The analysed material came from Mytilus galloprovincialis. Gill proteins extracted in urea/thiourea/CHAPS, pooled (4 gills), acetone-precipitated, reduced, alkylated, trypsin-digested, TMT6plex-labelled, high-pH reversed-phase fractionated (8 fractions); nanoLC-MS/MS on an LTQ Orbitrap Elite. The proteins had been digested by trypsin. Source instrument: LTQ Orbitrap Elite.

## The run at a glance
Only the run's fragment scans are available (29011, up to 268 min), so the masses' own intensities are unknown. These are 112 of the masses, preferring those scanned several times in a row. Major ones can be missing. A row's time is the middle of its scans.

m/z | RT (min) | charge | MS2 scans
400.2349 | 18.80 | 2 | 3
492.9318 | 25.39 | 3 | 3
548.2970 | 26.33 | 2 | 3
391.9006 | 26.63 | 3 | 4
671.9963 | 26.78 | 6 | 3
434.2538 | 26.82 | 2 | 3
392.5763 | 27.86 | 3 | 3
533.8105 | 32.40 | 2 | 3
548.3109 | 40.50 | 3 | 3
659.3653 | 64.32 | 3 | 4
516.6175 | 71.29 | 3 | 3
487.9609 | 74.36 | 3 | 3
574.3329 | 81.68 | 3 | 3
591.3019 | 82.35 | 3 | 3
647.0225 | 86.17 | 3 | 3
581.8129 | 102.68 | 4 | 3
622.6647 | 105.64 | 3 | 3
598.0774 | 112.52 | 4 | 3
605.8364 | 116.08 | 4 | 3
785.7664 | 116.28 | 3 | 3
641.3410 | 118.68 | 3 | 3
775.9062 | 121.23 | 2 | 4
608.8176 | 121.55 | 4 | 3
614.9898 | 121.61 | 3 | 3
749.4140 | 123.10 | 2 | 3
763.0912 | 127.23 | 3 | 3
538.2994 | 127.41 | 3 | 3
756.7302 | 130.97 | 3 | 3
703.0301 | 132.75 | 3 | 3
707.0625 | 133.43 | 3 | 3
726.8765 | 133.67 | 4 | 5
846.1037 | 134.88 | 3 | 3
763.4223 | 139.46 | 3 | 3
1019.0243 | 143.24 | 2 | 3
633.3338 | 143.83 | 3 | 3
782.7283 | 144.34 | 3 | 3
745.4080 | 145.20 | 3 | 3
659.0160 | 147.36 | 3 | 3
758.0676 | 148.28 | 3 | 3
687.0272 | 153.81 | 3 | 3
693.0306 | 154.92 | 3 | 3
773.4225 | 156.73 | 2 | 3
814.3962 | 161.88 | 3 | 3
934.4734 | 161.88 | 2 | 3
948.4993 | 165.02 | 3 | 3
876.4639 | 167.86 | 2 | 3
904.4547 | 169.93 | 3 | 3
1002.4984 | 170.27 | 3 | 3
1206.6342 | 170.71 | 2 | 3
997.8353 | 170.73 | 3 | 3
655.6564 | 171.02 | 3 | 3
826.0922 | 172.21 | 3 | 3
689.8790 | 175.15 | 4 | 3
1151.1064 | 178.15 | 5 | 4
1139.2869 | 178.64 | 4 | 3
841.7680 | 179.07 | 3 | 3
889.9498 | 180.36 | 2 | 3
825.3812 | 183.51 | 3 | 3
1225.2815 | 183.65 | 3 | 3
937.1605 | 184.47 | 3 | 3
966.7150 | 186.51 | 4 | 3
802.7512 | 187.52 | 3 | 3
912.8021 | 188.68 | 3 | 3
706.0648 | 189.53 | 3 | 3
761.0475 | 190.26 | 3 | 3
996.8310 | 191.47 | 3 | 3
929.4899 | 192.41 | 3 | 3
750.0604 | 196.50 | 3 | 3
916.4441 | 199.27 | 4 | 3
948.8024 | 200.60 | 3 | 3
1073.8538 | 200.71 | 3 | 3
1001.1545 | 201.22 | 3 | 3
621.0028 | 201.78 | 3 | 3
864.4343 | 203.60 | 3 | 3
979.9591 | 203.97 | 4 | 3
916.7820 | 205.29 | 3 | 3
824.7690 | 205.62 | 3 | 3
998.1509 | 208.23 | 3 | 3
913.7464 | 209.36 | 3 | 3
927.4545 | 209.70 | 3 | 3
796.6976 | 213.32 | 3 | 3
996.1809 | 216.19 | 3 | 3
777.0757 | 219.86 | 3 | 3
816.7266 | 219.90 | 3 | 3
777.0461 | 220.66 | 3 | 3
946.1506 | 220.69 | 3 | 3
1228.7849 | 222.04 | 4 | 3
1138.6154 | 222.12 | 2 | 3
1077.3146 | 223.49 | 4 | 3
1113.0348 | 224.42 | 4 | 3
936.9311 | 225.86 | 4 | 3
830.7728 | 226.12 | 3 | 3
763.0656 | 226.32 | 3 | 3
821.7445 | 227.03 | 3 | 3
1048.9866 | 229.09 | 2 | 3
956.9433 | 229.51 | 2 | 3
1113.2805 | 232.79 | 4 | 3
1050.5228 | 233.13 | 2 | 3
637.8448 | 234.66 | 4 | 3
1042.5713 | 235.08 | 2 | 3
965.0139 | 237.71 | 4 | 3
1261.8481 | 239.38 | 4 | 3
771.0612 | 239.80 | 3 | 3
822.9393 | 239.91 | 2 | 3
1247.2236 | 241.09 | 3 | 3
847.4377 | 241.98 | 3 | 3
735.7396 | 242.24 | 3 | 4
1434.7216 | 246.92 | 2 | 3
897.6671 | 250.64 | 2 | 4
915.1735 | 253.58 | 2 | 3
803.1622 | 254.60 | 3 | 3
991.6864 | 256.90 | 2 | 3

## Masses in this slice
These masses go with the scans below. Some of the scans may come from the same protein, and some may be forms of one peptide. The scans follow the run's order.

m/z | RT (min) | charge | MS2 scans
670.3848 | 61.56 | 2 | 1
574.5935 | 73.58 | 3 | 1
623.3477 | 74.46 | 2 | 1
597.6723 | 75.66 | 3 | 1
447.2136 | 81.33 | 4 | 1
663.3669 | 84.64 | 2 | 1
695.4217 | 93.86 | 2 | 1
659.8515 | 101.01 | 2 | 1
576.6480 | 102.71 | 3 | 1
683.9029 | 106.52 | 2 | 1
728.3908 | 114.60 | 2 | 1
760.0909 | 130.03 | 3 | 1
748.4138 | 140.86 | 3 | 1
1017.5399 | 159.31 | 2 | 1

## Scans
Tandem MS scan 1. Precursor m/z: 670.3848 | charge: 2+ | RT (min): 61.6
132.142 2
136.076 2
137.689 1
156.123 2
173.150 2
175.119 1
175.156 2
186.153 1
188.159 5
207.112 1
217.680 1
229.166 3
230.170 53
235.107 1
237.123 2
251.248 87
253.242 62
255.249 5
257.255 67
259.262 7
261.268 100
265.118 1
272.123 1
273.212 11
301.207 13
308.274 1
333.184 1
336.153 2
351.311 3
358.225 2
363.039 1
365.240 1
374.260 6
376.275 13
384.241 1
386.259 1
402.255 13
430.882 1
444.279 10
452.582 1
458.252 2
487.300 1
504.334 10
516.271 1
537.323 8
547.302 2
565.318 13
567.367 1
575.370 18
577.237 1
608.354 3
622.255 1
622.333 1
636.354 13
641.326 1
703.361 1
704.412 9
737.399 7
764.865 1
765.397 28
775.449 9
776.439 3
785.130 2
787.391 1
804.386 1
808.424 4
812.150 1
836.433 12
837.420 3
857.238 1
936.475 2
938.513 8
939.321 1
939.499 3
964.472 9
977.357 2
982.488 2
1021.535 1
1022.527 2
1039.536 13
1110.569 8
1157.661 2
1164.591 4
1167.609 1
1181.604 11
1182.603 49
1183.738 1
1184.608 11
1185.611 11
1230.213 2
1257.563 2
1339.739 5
Best match: (tmt)-ATYAEAQK(tmt)
Reliability: firm
Alternatives: none
What each peak is:
* 136.08 = imm(Y)
* 230.17 = tag ion
* 272.12 = int(AEA)
* 273.21 = a1
* 301.21 = b1
* 336.15 = int(TYA)
* 374.26 = a2
* 376.28 = y1
* 384.24 = b2-18
* 402.26 = b2
* 504.33 = y2
* 537.32 = a3
* 547.30 = b3-18
* 565.32 = b3
* 575.37 = y3
* 636.35 = b4
* 704.41 = y4
* 737.40 = a5
* 765.40 = b5
* 775.45 = y5
* 836.43 = b6
* 938.51 = y6
* 1022.53 = y7-17

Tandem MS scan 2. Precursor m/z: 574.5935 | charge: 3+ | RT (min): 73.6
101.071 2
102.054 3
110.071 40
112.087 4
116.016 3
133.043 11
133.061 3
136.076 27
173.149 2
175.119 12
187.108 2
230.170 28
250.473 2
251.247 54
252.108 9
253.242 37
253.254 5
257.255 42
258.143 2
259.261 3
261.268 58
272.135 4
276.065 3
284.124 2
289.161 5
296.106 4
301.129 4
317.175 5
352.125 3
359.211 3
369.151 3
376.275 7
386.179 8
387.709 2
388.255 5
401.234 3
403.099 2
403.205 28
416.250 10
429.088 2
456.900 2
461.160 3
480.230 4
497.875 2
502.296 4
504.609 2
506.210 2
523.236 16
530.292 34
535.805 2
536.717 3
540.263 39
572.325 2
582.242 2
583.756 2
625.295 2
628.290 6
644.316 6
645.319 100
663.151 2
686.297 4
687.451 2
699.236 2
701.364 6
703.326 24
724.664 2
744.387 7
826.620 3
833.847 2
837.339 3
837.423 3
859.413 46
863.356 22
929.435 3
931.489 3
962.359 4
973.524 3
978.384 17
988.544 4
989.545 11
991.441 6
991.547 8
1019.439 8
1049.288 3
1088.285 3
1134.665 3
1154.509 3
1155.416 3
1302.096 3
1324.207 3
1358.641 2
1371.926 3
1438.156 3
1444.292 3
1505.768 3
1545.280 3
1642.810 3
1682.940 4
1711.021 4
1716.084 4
Best match: (tmt)-WNDVDC(cam)YHNNR
Reliability: firm
Alternatives: none
What each peak is:
* 110.07 = imm(H)
* 112.09 = imm(R-17)
* 133.04 = imm(C(cam))
* 136.08 = imm(Y)
* 175.12 = y1
* 230.17 = tag ion
* 252.11 = int(HN)
* 272.14 = y2-17
* 276.07 = int(DC(cam))
* 289.16 = y2
* 301.13 = int(YH)
* 386.18 = y3-17
* 388.26 = a1
* 403.21 = y3
* 416.25 = b1
* 461.16 = int(C(cam)YH)
* 502.30 = a2
* 523.24 = y4-17
* 530.29 = b2
* 540.26 = y4
* 628.29 = b3-17
* 645.32 = b3
* 686.30 = y5-17
* 703.33 = y5
* 744.39 = b4
* 859.41 = b5
* 863.36 = y6
* 978.38 = y7
* 1019.44 = b6

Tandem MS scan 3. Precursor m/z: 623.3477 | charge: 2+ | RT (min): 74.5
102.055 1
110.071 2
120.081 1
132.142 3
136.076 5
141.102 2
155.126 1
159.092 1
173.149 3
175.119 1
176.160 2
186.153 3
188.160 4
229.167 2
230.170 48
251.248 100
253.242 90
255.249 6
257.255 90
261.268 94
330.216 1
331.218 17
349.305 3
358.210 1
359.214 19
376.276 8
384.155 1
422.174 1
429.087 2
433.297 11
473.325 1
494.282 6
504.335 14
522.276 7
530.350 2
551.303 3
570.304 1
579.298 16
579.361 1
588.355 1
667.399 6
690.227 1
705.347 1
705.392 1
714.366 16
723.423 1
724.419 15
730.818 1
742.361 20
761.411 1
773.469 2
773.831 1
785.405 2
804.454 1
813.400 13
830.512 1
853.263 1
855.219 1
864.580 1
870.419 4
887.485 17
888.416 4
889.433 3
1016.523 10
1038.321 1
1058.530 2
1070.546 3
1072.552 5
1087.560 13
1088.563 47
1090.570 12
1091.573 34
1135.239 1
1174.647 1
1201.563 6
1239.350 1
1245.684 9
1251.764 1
Best match: (tmt)-EYGYAGK(tmt)
Reliability: firm
Alternatives: none
What each peak is:
* 102.06 = imm(E)
* 136.08 = imm(Y)
* 230.17 = tag ion
* 331.22 = a1
* 359.21 = b1
* 376.28 = y1
* 384.16 = int(YGY)
* 433.30 = y2
* 494.28 = a2
* 504.34 = y3
* 522.28 = b2
* 551.30 = a3
* 579.30 = b3
* 667.40 = y4
* 714.37 = a4
* 724.42 = y5
* 742.36 = b4
* 785.41 = a5
* 813.40 = b5
* 870.42 = b6
* 887.49 = y6
* 1245.68 = precursor

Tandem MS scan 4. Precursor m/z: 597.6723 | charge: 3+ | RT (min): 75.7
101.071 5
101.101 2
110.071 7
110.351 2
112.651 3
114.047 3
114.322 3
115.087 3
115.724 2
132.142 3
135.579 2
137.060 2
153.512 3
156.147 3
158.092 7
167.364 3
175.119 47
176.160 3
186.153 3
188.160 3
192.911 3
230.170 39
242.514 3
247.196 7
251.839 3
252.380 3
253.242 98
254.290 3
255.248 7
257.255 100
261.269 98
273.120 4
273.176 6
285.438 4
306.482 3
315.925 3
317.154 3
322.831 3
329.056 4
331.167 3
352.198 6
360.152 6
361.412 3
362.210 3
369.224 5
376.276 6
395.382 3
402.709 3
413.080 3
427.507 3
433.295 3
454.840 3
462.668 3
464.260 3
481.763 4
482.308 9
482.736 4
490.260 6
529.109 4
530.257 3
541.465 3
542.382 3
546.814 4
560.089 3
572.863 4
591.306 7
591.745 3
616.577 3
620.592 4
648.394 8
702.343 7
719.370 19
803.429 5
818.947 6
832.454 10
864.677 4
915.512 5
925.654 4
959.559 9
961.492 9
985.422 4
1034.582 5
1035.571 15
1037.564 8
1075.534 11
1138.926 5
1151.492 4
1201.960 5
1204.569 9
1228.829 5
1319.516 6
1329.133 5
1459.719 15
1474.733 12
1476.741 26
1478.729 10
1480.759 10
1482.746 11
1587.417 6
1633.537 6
Best match: (tmt)-K(tmt)ENEIQTLSDR
Reliability: firm
Alternatives: none
What each peak is:
* 101.07 = imm(Q)
* 158.09 = y1-17
* 175.12 = y1
* 230.17 = tag ion
* 273.12 = y2-17
* 360.15 = y3-17
* 490.26 = y4
* 591.31 = y5
* 702.34 = y6-17
* 719.37 = y6
* 832.45 = y7
* 959.56 = b4
* 961.49 = y8
* 1075.53 = y9
* 1204.57 = y10

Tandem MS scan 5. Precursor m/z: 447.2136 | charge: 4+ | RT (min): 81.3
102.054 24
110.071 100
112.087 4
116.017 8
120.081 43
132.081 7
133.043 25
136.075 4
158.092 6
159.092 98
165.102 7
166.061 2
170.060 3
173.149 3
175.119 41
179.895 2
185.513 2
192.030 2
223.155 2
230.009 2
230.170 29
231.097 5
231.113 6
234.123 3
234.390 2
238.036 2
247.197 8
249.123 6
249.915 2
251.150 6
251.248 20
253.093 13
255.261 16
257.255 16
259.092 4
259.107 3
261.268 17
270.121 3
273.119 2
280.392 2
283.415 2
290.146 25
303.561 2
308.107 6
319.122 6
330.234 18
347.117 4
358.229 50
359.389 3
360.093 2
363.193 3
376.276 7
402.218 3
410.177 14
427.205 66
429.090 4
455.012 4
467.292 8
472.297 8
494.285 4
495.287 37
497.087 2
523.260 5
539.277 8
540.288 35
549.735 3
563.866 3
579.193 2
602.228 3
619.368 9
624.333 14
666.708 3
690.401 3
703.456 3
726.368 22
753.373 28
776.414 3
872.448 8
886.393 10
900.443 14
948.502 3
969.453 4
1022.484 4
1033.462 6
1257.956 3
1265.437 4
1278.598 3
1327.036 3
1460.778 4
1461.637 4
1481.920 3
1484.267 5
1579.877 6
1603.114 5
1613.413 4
Best match: (tmt)-QHEEFC(cam)WLHDR
Reliability: firm
Alternatives: none
What each peak is:
* 102.05 = imm(E)
* 110.07 = imm(H)
* 112.09 = imm(R-17)
* 120.08 = imm(F)
* 133.04 = imm(C(cam))
* 158.09 = y1-17
* 159.09 = imm(W)
* 175.12 = y1
* 223.16 = int(LH-28)
* 230.17 = tag ion
* 231.10 = int(EE-28)
* 251.15 = int(LH)
* 253.09 = int(HD)
* 259.09 = int(EE)
* 273.12 = y2-17
* 290.15 = y2
* 308.11 = int(FC(cam))
* 319.12 = int(C(cam)W-28)
* 330.23 = a1
* 347.12 = int(C(cam)W)
* 358.23 = b1
* 410.18 = y3-17
* 427.21 = y3
* 467.29 = a2
* 495.29 = b2
* 523.26 = y4-17
* 540.29 = y4
* 624.33 = b3
* 726.37 = y5
* 753.37 = b4
* 872.45 = a5
* 886.39 = y6
* 900.44 = b5
* 1033.46 = y7

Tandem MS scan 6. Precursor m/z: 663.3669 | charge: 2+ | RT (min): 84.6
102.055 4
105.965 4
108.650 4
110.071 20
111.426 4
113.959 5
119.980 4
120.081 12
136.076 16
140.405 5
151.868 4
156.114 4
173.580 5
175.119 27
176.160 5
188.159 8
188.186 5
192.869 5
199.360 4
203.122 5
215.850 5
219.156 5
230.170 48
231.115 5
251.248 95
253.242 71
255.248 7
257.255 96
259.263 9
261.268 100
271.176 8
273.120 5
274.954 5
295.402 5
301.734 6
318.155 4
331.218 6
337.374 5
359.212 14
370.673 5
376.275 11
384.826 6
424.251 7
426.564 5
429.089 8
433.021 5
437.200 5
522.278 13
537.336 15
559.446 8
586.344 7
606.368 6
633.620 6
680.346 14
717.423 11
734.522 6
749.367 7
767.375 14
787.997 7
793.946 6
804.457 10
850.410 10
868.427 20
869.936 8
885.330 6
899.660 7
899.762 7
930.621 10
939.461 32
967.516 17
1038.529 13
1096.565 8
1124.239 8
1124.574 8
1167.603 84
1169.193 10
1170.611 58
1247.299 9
Best match: (tmt)-EYSASTAVLR
Reliability: firm
Alternatives: none
What each peak is:
* 102.06 = imm(E)
* 136.08 = imm(Y)
* 175.12 = y1
* 230.17 = tag ion
* 271.18 = y2-17
* 331.22 = a1
* 359.21 = b1
* 522.28 = b2
* 680.35 = b4
* 717.42 = y7
* 749.37 = b5-18
* 767.38 = b5
* 804.46 = y8
* 850.41 = b6-18
* 868.43 = b6
* 939.46 = b7
* 967.52 = y9
* 1038.53 = b8

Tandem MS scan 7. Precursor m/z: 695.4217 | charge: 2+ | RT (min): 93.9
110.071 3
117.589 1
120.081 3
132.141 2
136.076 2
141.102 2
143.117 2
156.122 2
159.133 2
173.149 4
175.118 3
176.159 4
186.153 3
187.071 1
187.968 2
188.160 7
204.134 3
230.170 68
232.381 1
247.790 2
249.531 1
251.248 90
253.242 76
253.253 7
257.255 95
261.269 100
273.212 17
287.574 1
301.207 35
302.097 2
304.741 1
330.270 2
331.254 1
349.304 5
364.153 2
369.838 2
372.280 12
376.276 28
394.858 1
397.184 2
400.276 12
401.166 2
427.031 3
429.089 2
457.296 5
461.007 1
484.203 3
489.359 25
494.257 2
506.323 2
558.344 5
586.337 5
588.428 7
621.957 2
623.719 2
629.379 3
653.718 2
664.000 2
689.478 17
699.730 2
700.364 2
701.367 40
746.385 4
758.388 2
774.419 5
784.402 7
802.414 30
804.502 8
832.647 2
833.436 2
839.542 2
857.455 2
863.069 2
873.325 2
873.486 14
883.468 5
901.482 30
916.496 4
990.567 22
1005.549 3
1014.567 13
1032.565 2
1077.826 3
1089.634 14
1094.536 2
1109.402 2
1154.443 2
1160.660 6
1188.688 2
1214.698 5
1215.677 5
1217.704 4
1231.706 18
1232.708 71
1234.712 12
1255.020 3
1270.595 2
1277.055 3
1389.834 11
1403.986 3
Best match: (tmt)-AVGEDTVIK(tmt)
Reliability: firm
Alternatives: none
What each peak is:
* 230.17 = tag ion
* 273.21 = a1
* 301.21 = b1
* 302.10 = int(GED)
* 372.28 = a2
* 376.28 = y1
* 400.28 = b2
* 401.17 = int(VGED)
* 457.30 = b3
* 489.36 = y2
* 558.34 = a4
* 586.34 = b4
* 588.43 = y3
* 689.48 = y4
* 701.37 = b5
* 774.42 = a6
* 784.40 = b6-18
* 802.41 = b6
* 804.50 = y5
* 873.49 = a7
* 883.47 = b7-18
* 901.48 = b7
* 990.57 = y7
* 1014.57 = b8
* 1089.63 = y8
* 1389.83 = precursor

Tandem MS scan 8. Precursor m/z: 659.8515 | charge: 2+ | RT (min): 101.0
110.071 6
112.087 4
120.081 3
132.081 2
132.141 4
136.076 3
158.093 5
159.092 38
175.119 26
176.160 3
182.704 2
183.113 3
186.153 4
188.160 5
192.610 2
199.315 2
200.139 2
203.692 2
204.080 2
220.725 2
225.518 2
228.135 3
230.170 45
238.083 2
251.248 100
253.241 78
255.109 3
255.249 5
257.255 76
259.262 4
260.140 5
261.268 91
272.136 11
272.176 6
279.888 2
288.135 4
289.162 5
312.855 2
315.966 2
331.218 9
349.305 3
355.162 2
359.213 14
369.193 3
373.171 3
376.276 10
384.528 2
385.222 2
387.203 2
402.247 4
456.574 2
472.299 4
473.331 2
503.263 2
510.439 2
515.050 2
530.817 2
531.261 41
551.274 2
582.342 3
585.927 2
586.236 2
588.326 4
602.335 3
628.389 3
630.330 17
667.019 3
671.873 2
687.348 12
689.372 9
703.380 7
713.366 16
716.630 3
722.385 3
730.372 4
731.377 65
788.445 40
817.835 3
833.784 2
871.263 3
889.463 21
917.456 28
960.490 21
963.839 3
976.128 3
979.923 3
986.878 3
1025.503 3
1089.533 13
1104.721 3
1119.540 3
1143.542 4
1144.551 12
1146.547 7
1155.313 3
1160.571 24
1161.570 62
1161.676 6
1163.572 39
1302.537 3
Best match: (tmt)-EGDVTWINR
Reliability: firm
Alternatives: none
What each peak is:
* 112.09 = imm(R-17)
* 158.09 = y1-17
* 159.09 = imm(W)
* 175.12 = y1
* 230.17 = tag ion
* 272.14 = y2-17
* 289.16 = y2
* 331.22 = a1
* 359.21 = b1
* 369.19 = int(VTW-18)
* 373.17 = int(GDVT)
* 385.22 = y3-17
* 387.20 = int(VTW)
* 402.25 = y3
* 503.26 = a3
* 531.26 = b3
* 588.33 = y4
* 602.34 = a4
* 630.33 = b4
* 689.37 = y5
* 703.38 = a5
* 713.37 = b5-18
* 731.38 = b5
* 788.45 = y6
* 889.46 = a6
* 917.46 = b6
* 960.49 = y8

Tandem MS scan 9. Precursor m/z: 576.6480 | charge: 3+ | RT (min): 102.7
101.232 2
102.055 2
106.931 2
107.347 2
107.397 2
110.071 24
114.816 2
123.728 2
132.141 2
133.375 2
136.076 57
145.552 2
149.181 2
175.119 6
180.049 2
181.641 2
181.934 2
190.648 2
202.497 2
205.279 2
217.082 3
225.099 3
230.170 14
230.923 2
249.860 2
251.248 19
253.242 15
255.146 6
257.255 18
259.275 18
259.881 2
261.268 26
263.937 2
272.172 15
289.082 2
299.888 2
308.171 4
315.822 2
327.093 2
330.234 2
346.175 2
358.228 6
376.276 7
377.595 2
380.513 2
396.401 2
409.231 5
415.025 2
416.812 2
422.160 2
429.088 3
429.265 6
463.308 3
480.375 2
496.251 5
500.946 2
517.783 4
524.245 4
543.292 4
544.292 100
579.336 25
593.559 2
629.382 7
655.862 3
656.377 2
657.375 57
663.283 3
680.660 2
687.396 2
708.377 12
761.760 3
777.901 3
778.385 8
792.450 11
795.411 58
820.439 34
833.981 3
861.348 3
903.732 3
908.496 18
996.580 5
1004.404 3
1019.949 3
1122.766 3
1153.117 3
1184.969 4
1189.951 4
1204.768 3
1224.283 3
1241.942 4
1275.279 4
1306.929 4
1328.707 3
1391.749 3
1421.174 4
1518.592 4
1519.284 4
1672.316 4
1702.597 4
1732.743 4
Best match: (tmt)-QADLYISEGLHPR
Reliability: firm
Alternatives: none
What each peak is:
* 102.06 = imm(E)
* 110.07 = imm(H)
* 136.08 = imm(Y)
* 175.12 = y1
* 217.08 = int(SE)
* 230.17 = tag ion
* 255.15 = y2-17
* 272.17 = y2
* 308.17 = int(GLH)
* 330.23 = a1
* 358.23 = b1
* 409.23 = y3
* 429.27 = b2
* 544.29 = b3
* 579.34 = y5
* 629.38 = a4
* 657.38 = b4
* 708.38 = y6
* 778.39 = y7-17
* 792.45 = a5
* 795.41 = y7
* 820.44 = b5
* 908.50 = y8

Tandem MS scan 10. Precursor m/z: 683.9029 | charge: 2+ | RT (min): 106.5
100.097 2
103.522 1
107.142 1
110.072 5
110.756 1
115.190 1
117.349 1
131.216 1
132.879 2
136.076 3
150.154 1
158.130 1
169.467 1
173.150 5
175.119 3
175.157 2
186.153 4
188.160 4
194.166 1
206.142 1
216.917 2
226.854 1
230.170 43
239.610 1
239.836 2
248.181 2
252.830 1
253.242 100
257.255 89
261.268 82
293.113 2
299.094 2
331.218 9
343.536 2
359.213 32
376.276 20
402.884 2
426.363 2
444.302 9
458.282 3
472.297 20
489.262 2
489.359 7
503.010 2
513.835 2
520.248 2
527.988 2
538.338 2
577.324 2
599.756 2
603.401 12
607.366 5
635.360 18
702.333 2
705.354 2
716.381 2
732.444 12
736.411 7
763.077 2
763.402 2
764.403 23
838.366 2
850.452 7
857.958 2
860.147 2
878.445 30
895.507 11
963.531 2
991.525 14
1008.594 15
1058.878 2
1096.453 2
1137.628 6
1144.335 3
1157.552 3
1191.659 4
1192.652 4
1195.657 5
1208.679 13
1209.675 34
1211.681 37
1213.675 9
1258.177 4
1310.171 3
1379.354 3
Best match: (tmt)-ELYENIK(tmt)
Reliability: good
Alternatives: none
What each peak is:
* 136.08 = imm(Y)
* 230.17 = tag ion
* 331.22 = a1
* 359.21 = b1
* 376.28 = y1
* 444.30 = a2
* 472.30 = b2
* 489.36 = y2
* 603.40 = y3
* 607.37 = a3
* 635.36 = b3
* 732.44 = y4
* 736.41 = a4
* 764.40 = b4
* 850.45 = a5
* 878.45 = b5
* 895.51 = y5
* 963.53 = a6
* 991.53 = b6
* 1008.59 = y6

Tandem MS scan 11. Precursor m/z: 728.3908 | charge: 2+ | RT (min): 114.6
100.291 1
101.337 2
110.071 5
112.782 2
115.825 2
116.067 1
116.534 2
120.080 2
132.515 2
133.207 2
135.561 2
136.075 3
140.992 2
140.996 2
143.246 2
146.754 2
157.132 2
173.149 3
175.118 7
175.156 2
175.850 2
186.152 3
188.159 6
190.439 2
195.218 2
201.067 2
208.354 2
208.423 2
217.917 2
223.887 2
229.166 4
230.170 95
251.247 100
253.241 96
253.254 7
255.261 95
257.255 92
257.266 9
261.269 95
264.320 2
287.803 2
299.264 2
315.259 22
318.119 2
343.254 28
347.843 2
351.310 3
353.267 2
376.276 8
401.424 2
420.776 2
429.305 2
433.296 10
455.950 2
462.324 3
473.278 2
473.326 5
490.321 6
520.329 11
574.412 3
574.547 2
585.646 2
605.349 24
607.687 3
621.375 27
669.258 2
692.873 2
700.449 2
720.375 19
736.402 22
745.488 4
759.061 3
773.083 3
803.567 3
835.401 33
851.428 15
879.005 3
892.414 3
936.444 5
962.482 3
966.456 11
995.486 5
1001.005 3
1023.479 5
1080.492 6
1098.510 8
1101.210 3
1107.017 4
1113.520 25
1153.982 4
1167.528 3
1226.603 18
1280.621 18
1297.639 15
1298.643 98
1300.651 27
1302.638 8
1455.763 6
Best match: (tmt)-LFDDDTSGK(tmt)
Reliability: firm
Alternatives: none
What each peak is:
* 120.08 = imm(F)
* 230.17 = tag ion
* 315.26 = a1
* 343.25 = b1
* 376.28 = y1
* 433.30 = y2
* 462.32 = a2
* 490.32 = b2
* 520.33 = y3
* 605.35 = b3
* 621.38 = y4
* 720.38 = b4
* 736.40 = y5
* 835.40 = b5
* 851.43 = y6
* 936.44 = b6
* 966.46 = y7
* 995.49 = a7
* 1023.48 = b7
* 1080.49 = b8
* 1113.52 = y8
* 1455.76 = precursor

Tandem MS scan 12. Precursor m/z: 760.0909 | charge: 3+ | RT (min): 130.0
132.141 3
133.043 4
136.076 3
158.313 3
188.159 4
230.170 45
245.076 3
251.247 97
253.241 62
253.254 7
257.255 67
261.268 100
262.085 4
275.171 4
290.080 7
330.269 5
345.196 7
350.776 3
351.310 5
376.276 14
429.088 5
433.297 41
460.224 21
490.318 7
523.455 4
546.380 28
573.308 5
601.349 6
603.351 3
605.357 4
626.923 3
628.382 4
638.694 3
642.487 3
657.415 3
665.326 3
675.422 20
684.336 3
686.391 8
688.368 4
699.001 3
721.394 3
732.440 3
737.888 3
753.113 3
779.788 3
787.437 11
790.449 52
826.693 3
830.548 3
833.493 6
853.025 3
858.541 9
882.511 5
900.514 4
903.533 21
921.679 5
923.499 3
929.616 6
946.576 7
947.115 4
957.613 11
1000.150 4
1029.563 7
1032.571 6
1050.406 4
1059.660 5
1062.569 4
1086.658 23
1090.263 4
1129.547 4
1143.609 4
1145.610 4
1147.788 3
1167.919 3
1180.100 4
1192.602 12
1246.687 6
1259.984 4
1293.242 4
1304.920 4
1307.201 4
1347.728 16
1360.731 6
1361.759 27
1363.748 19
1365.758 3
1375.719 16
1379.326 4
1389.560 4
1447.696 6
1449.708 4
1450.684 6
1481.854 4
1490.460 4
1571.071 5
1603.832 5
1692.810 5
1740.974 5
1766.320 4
Best match: (tmt)-K(tmt)GDVVEC(cam)EIDEIGK(tmt)
Reliability: firm
Alternatives: none
What each peak is:
* 133.04 = imm(C(cam))
* 230.17 = tag ion
* 376.28 = y1
* 433.30 = y2
* 546.38 = y3
* 657.42 = y4-18
* 675.42 = y4
* 688.37 = b8^2+
* 790.45 = y5
* 830.55 = a4
* 858.54 = b4
* 903.53 = y6
* 923.50 = b12^2+
* 929.62 = a5
* 957.61 = b5
* 1032.57 = y7
* 1086.66 = b6
* 1192.60 = y8
* 1246.69 = b7
* 1347.73 = a8
* 1375.72 = b8
* 1603.83 = b10

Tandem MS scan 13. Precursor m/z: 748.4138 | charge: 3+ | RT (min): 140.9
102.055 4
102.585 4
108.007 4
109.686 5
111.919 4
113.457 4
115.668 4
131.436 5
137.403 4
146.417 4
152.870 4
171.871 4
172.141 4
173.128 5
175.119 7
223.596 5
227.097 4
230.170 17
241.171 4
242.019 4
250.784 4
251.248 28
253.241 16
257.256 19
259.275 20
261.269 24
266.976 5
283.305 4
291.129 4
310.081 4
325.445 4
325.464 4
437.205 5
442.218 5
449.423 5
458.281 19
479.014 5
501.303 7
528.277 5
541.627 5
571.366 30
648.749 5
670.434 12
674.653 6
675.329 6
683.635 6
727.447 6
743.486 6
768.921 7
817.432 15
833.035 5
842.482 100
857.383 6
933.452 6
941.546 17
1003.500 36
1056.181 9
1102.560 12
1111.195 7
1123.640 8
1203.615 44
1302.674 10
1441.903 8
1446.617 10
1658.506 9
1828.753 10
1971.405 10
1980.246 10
Best match: no peptide assigned

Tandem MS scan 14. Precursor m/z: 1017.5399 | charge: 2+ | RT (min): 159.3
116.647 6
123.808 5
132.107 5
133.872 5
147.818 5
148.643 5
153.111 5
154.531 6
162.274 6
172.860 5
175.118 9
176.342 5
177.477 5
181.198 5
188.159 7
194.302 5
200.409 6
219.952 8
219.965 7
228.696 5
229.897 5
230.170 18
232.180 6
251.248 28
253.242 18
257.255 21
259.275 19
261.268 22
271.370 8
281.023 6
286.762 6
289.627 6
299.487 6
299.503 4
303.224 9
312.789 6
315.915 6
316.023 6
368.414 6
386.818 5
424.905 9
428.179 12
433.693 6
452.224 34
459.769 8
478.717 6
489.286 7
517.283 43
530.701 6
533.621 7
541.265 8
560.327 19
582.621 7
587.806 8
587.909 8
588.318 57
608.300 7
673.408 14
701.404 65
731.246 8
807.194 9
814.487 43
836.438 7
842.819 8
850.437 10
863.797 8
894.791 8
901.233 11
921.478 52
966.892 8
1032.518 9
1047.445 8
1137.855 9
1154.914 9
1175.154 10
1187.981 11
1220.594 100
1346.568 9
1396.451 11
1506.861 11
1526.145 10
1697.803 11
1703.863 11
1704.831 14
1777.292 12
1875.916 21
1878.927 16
Best match: (tmt)-TGEALIPSDAGILDNYR
Reliability: firm
Alternatives: none
What each peak is:
* 175.12 = y1
* 230.17 = tag ion
* 303.22 = a1
* 428.18 = int(PSDAG)
* 452.22 = y3
* 489.29 = a3
* 517.28 = b3
* 541.27 = int(PSDAGI)
* 560.33 = a4
* 588.32 = b4
* 673.41 = a5
* 701.40 = b5
* 814.49 = b6
* 850.44 = y7
* 921.48 = y8
* 1220.59 = y11
* 1703.86 = y16

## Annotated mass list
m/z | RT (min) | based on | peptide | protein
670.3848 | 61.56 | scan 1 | (tmt)-ATYAEAQK(tmt) | Mannose receptor, C type (A0A8B6DT42)
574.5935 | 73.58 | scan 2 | (tmt)-WNDVDC(cam)YHNNR | Mannose receptor, C type (A0A8B6DT42)
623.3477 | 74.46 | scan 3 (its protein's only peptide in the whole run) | (tmt)-EYGYAGK(tmt) | Prostaglandin-H2 D-isomerase / glutathione transferase (A0A8B6CQI6) (rests on one peptide)
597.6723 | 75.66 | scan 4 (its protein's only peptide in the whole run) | (tmt)-K(tmt)ENEIQTLSDR | Uncharacterized protein (A0A8B6GQ25) (rests on one peptide)
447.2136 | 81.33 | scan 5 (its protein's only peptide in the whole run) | (tmt)-QHEEFC(cam)WLHDR | Sorting nexin (A0A8B6E7P8) (rests on one peptide)
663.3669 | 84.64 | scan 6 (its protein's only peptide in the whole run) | (tmt)-EYSASTAVLR | U5 small nuclear ribonucleoprotein 200 kDa helicase (A0A8B6CVL6) (rests on one peptide)
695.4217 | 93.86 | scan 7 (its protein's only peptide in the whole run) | (tmt)-AVGEDTVIK(tmt) | Uncharacterized protein (A0A8B6ETQ0) (rests on one peptide)
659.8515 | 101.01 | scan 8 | (tmt)-EGDVTWINR | Cysteine dioxygenase (A0A8B6HPZ2)
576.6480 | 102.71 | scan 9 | (tmt)-QADLYISEGLHPR | T-complex protein 1 subunit zeta (A0A8B6F9J1)
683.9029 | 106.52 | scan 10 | (tmt)-ELYENIK(tmt) | Cysteine dioxygenase (A0A8B6HPZ2)
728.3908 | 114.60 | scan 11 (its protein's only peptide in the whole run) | (tmt)-LFDDDTSGK(tmt) | EF-hand domain-containing protein (A0A8B6DQJ4) (rests on one peptide)
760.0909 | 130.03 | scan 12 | (tmt)-K(tmt)GDVVEC(cam)EIDEIGK(tmt) | Fumarylacetoacetase-like C-terminal domain-containing protein (A0A8B6EHT6)
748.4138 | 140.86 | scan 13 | not assigned | -
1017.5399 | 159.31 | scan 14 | (tmt)-TGEALIPSDAGILDNYR | T-complex protein 1 subunit zeta (A0A8B6F9J1)

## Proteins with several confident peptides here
- Scans 1 and 2: 2 peptides of Mannose receptor, C type (MGAL_10B077508, A0A8B6DT42). These scans cover residues 175-182 and 264-274 of its 383 residues.
- Scans 8 and 10: 2 peptides of Cysteine dioxygenase (MGAL_10B022145, A0A8B6HPZ2). These scans cover residues 223-229 and 350-358 of its 429 residues.
- Scans 9 and 14: 2 peptides of T-complex protein 1 subunit zeta (MGAL_10B007667, A0A8B6F9J1). These scans cover residues 105-117 and 483-499 of its 531 residues.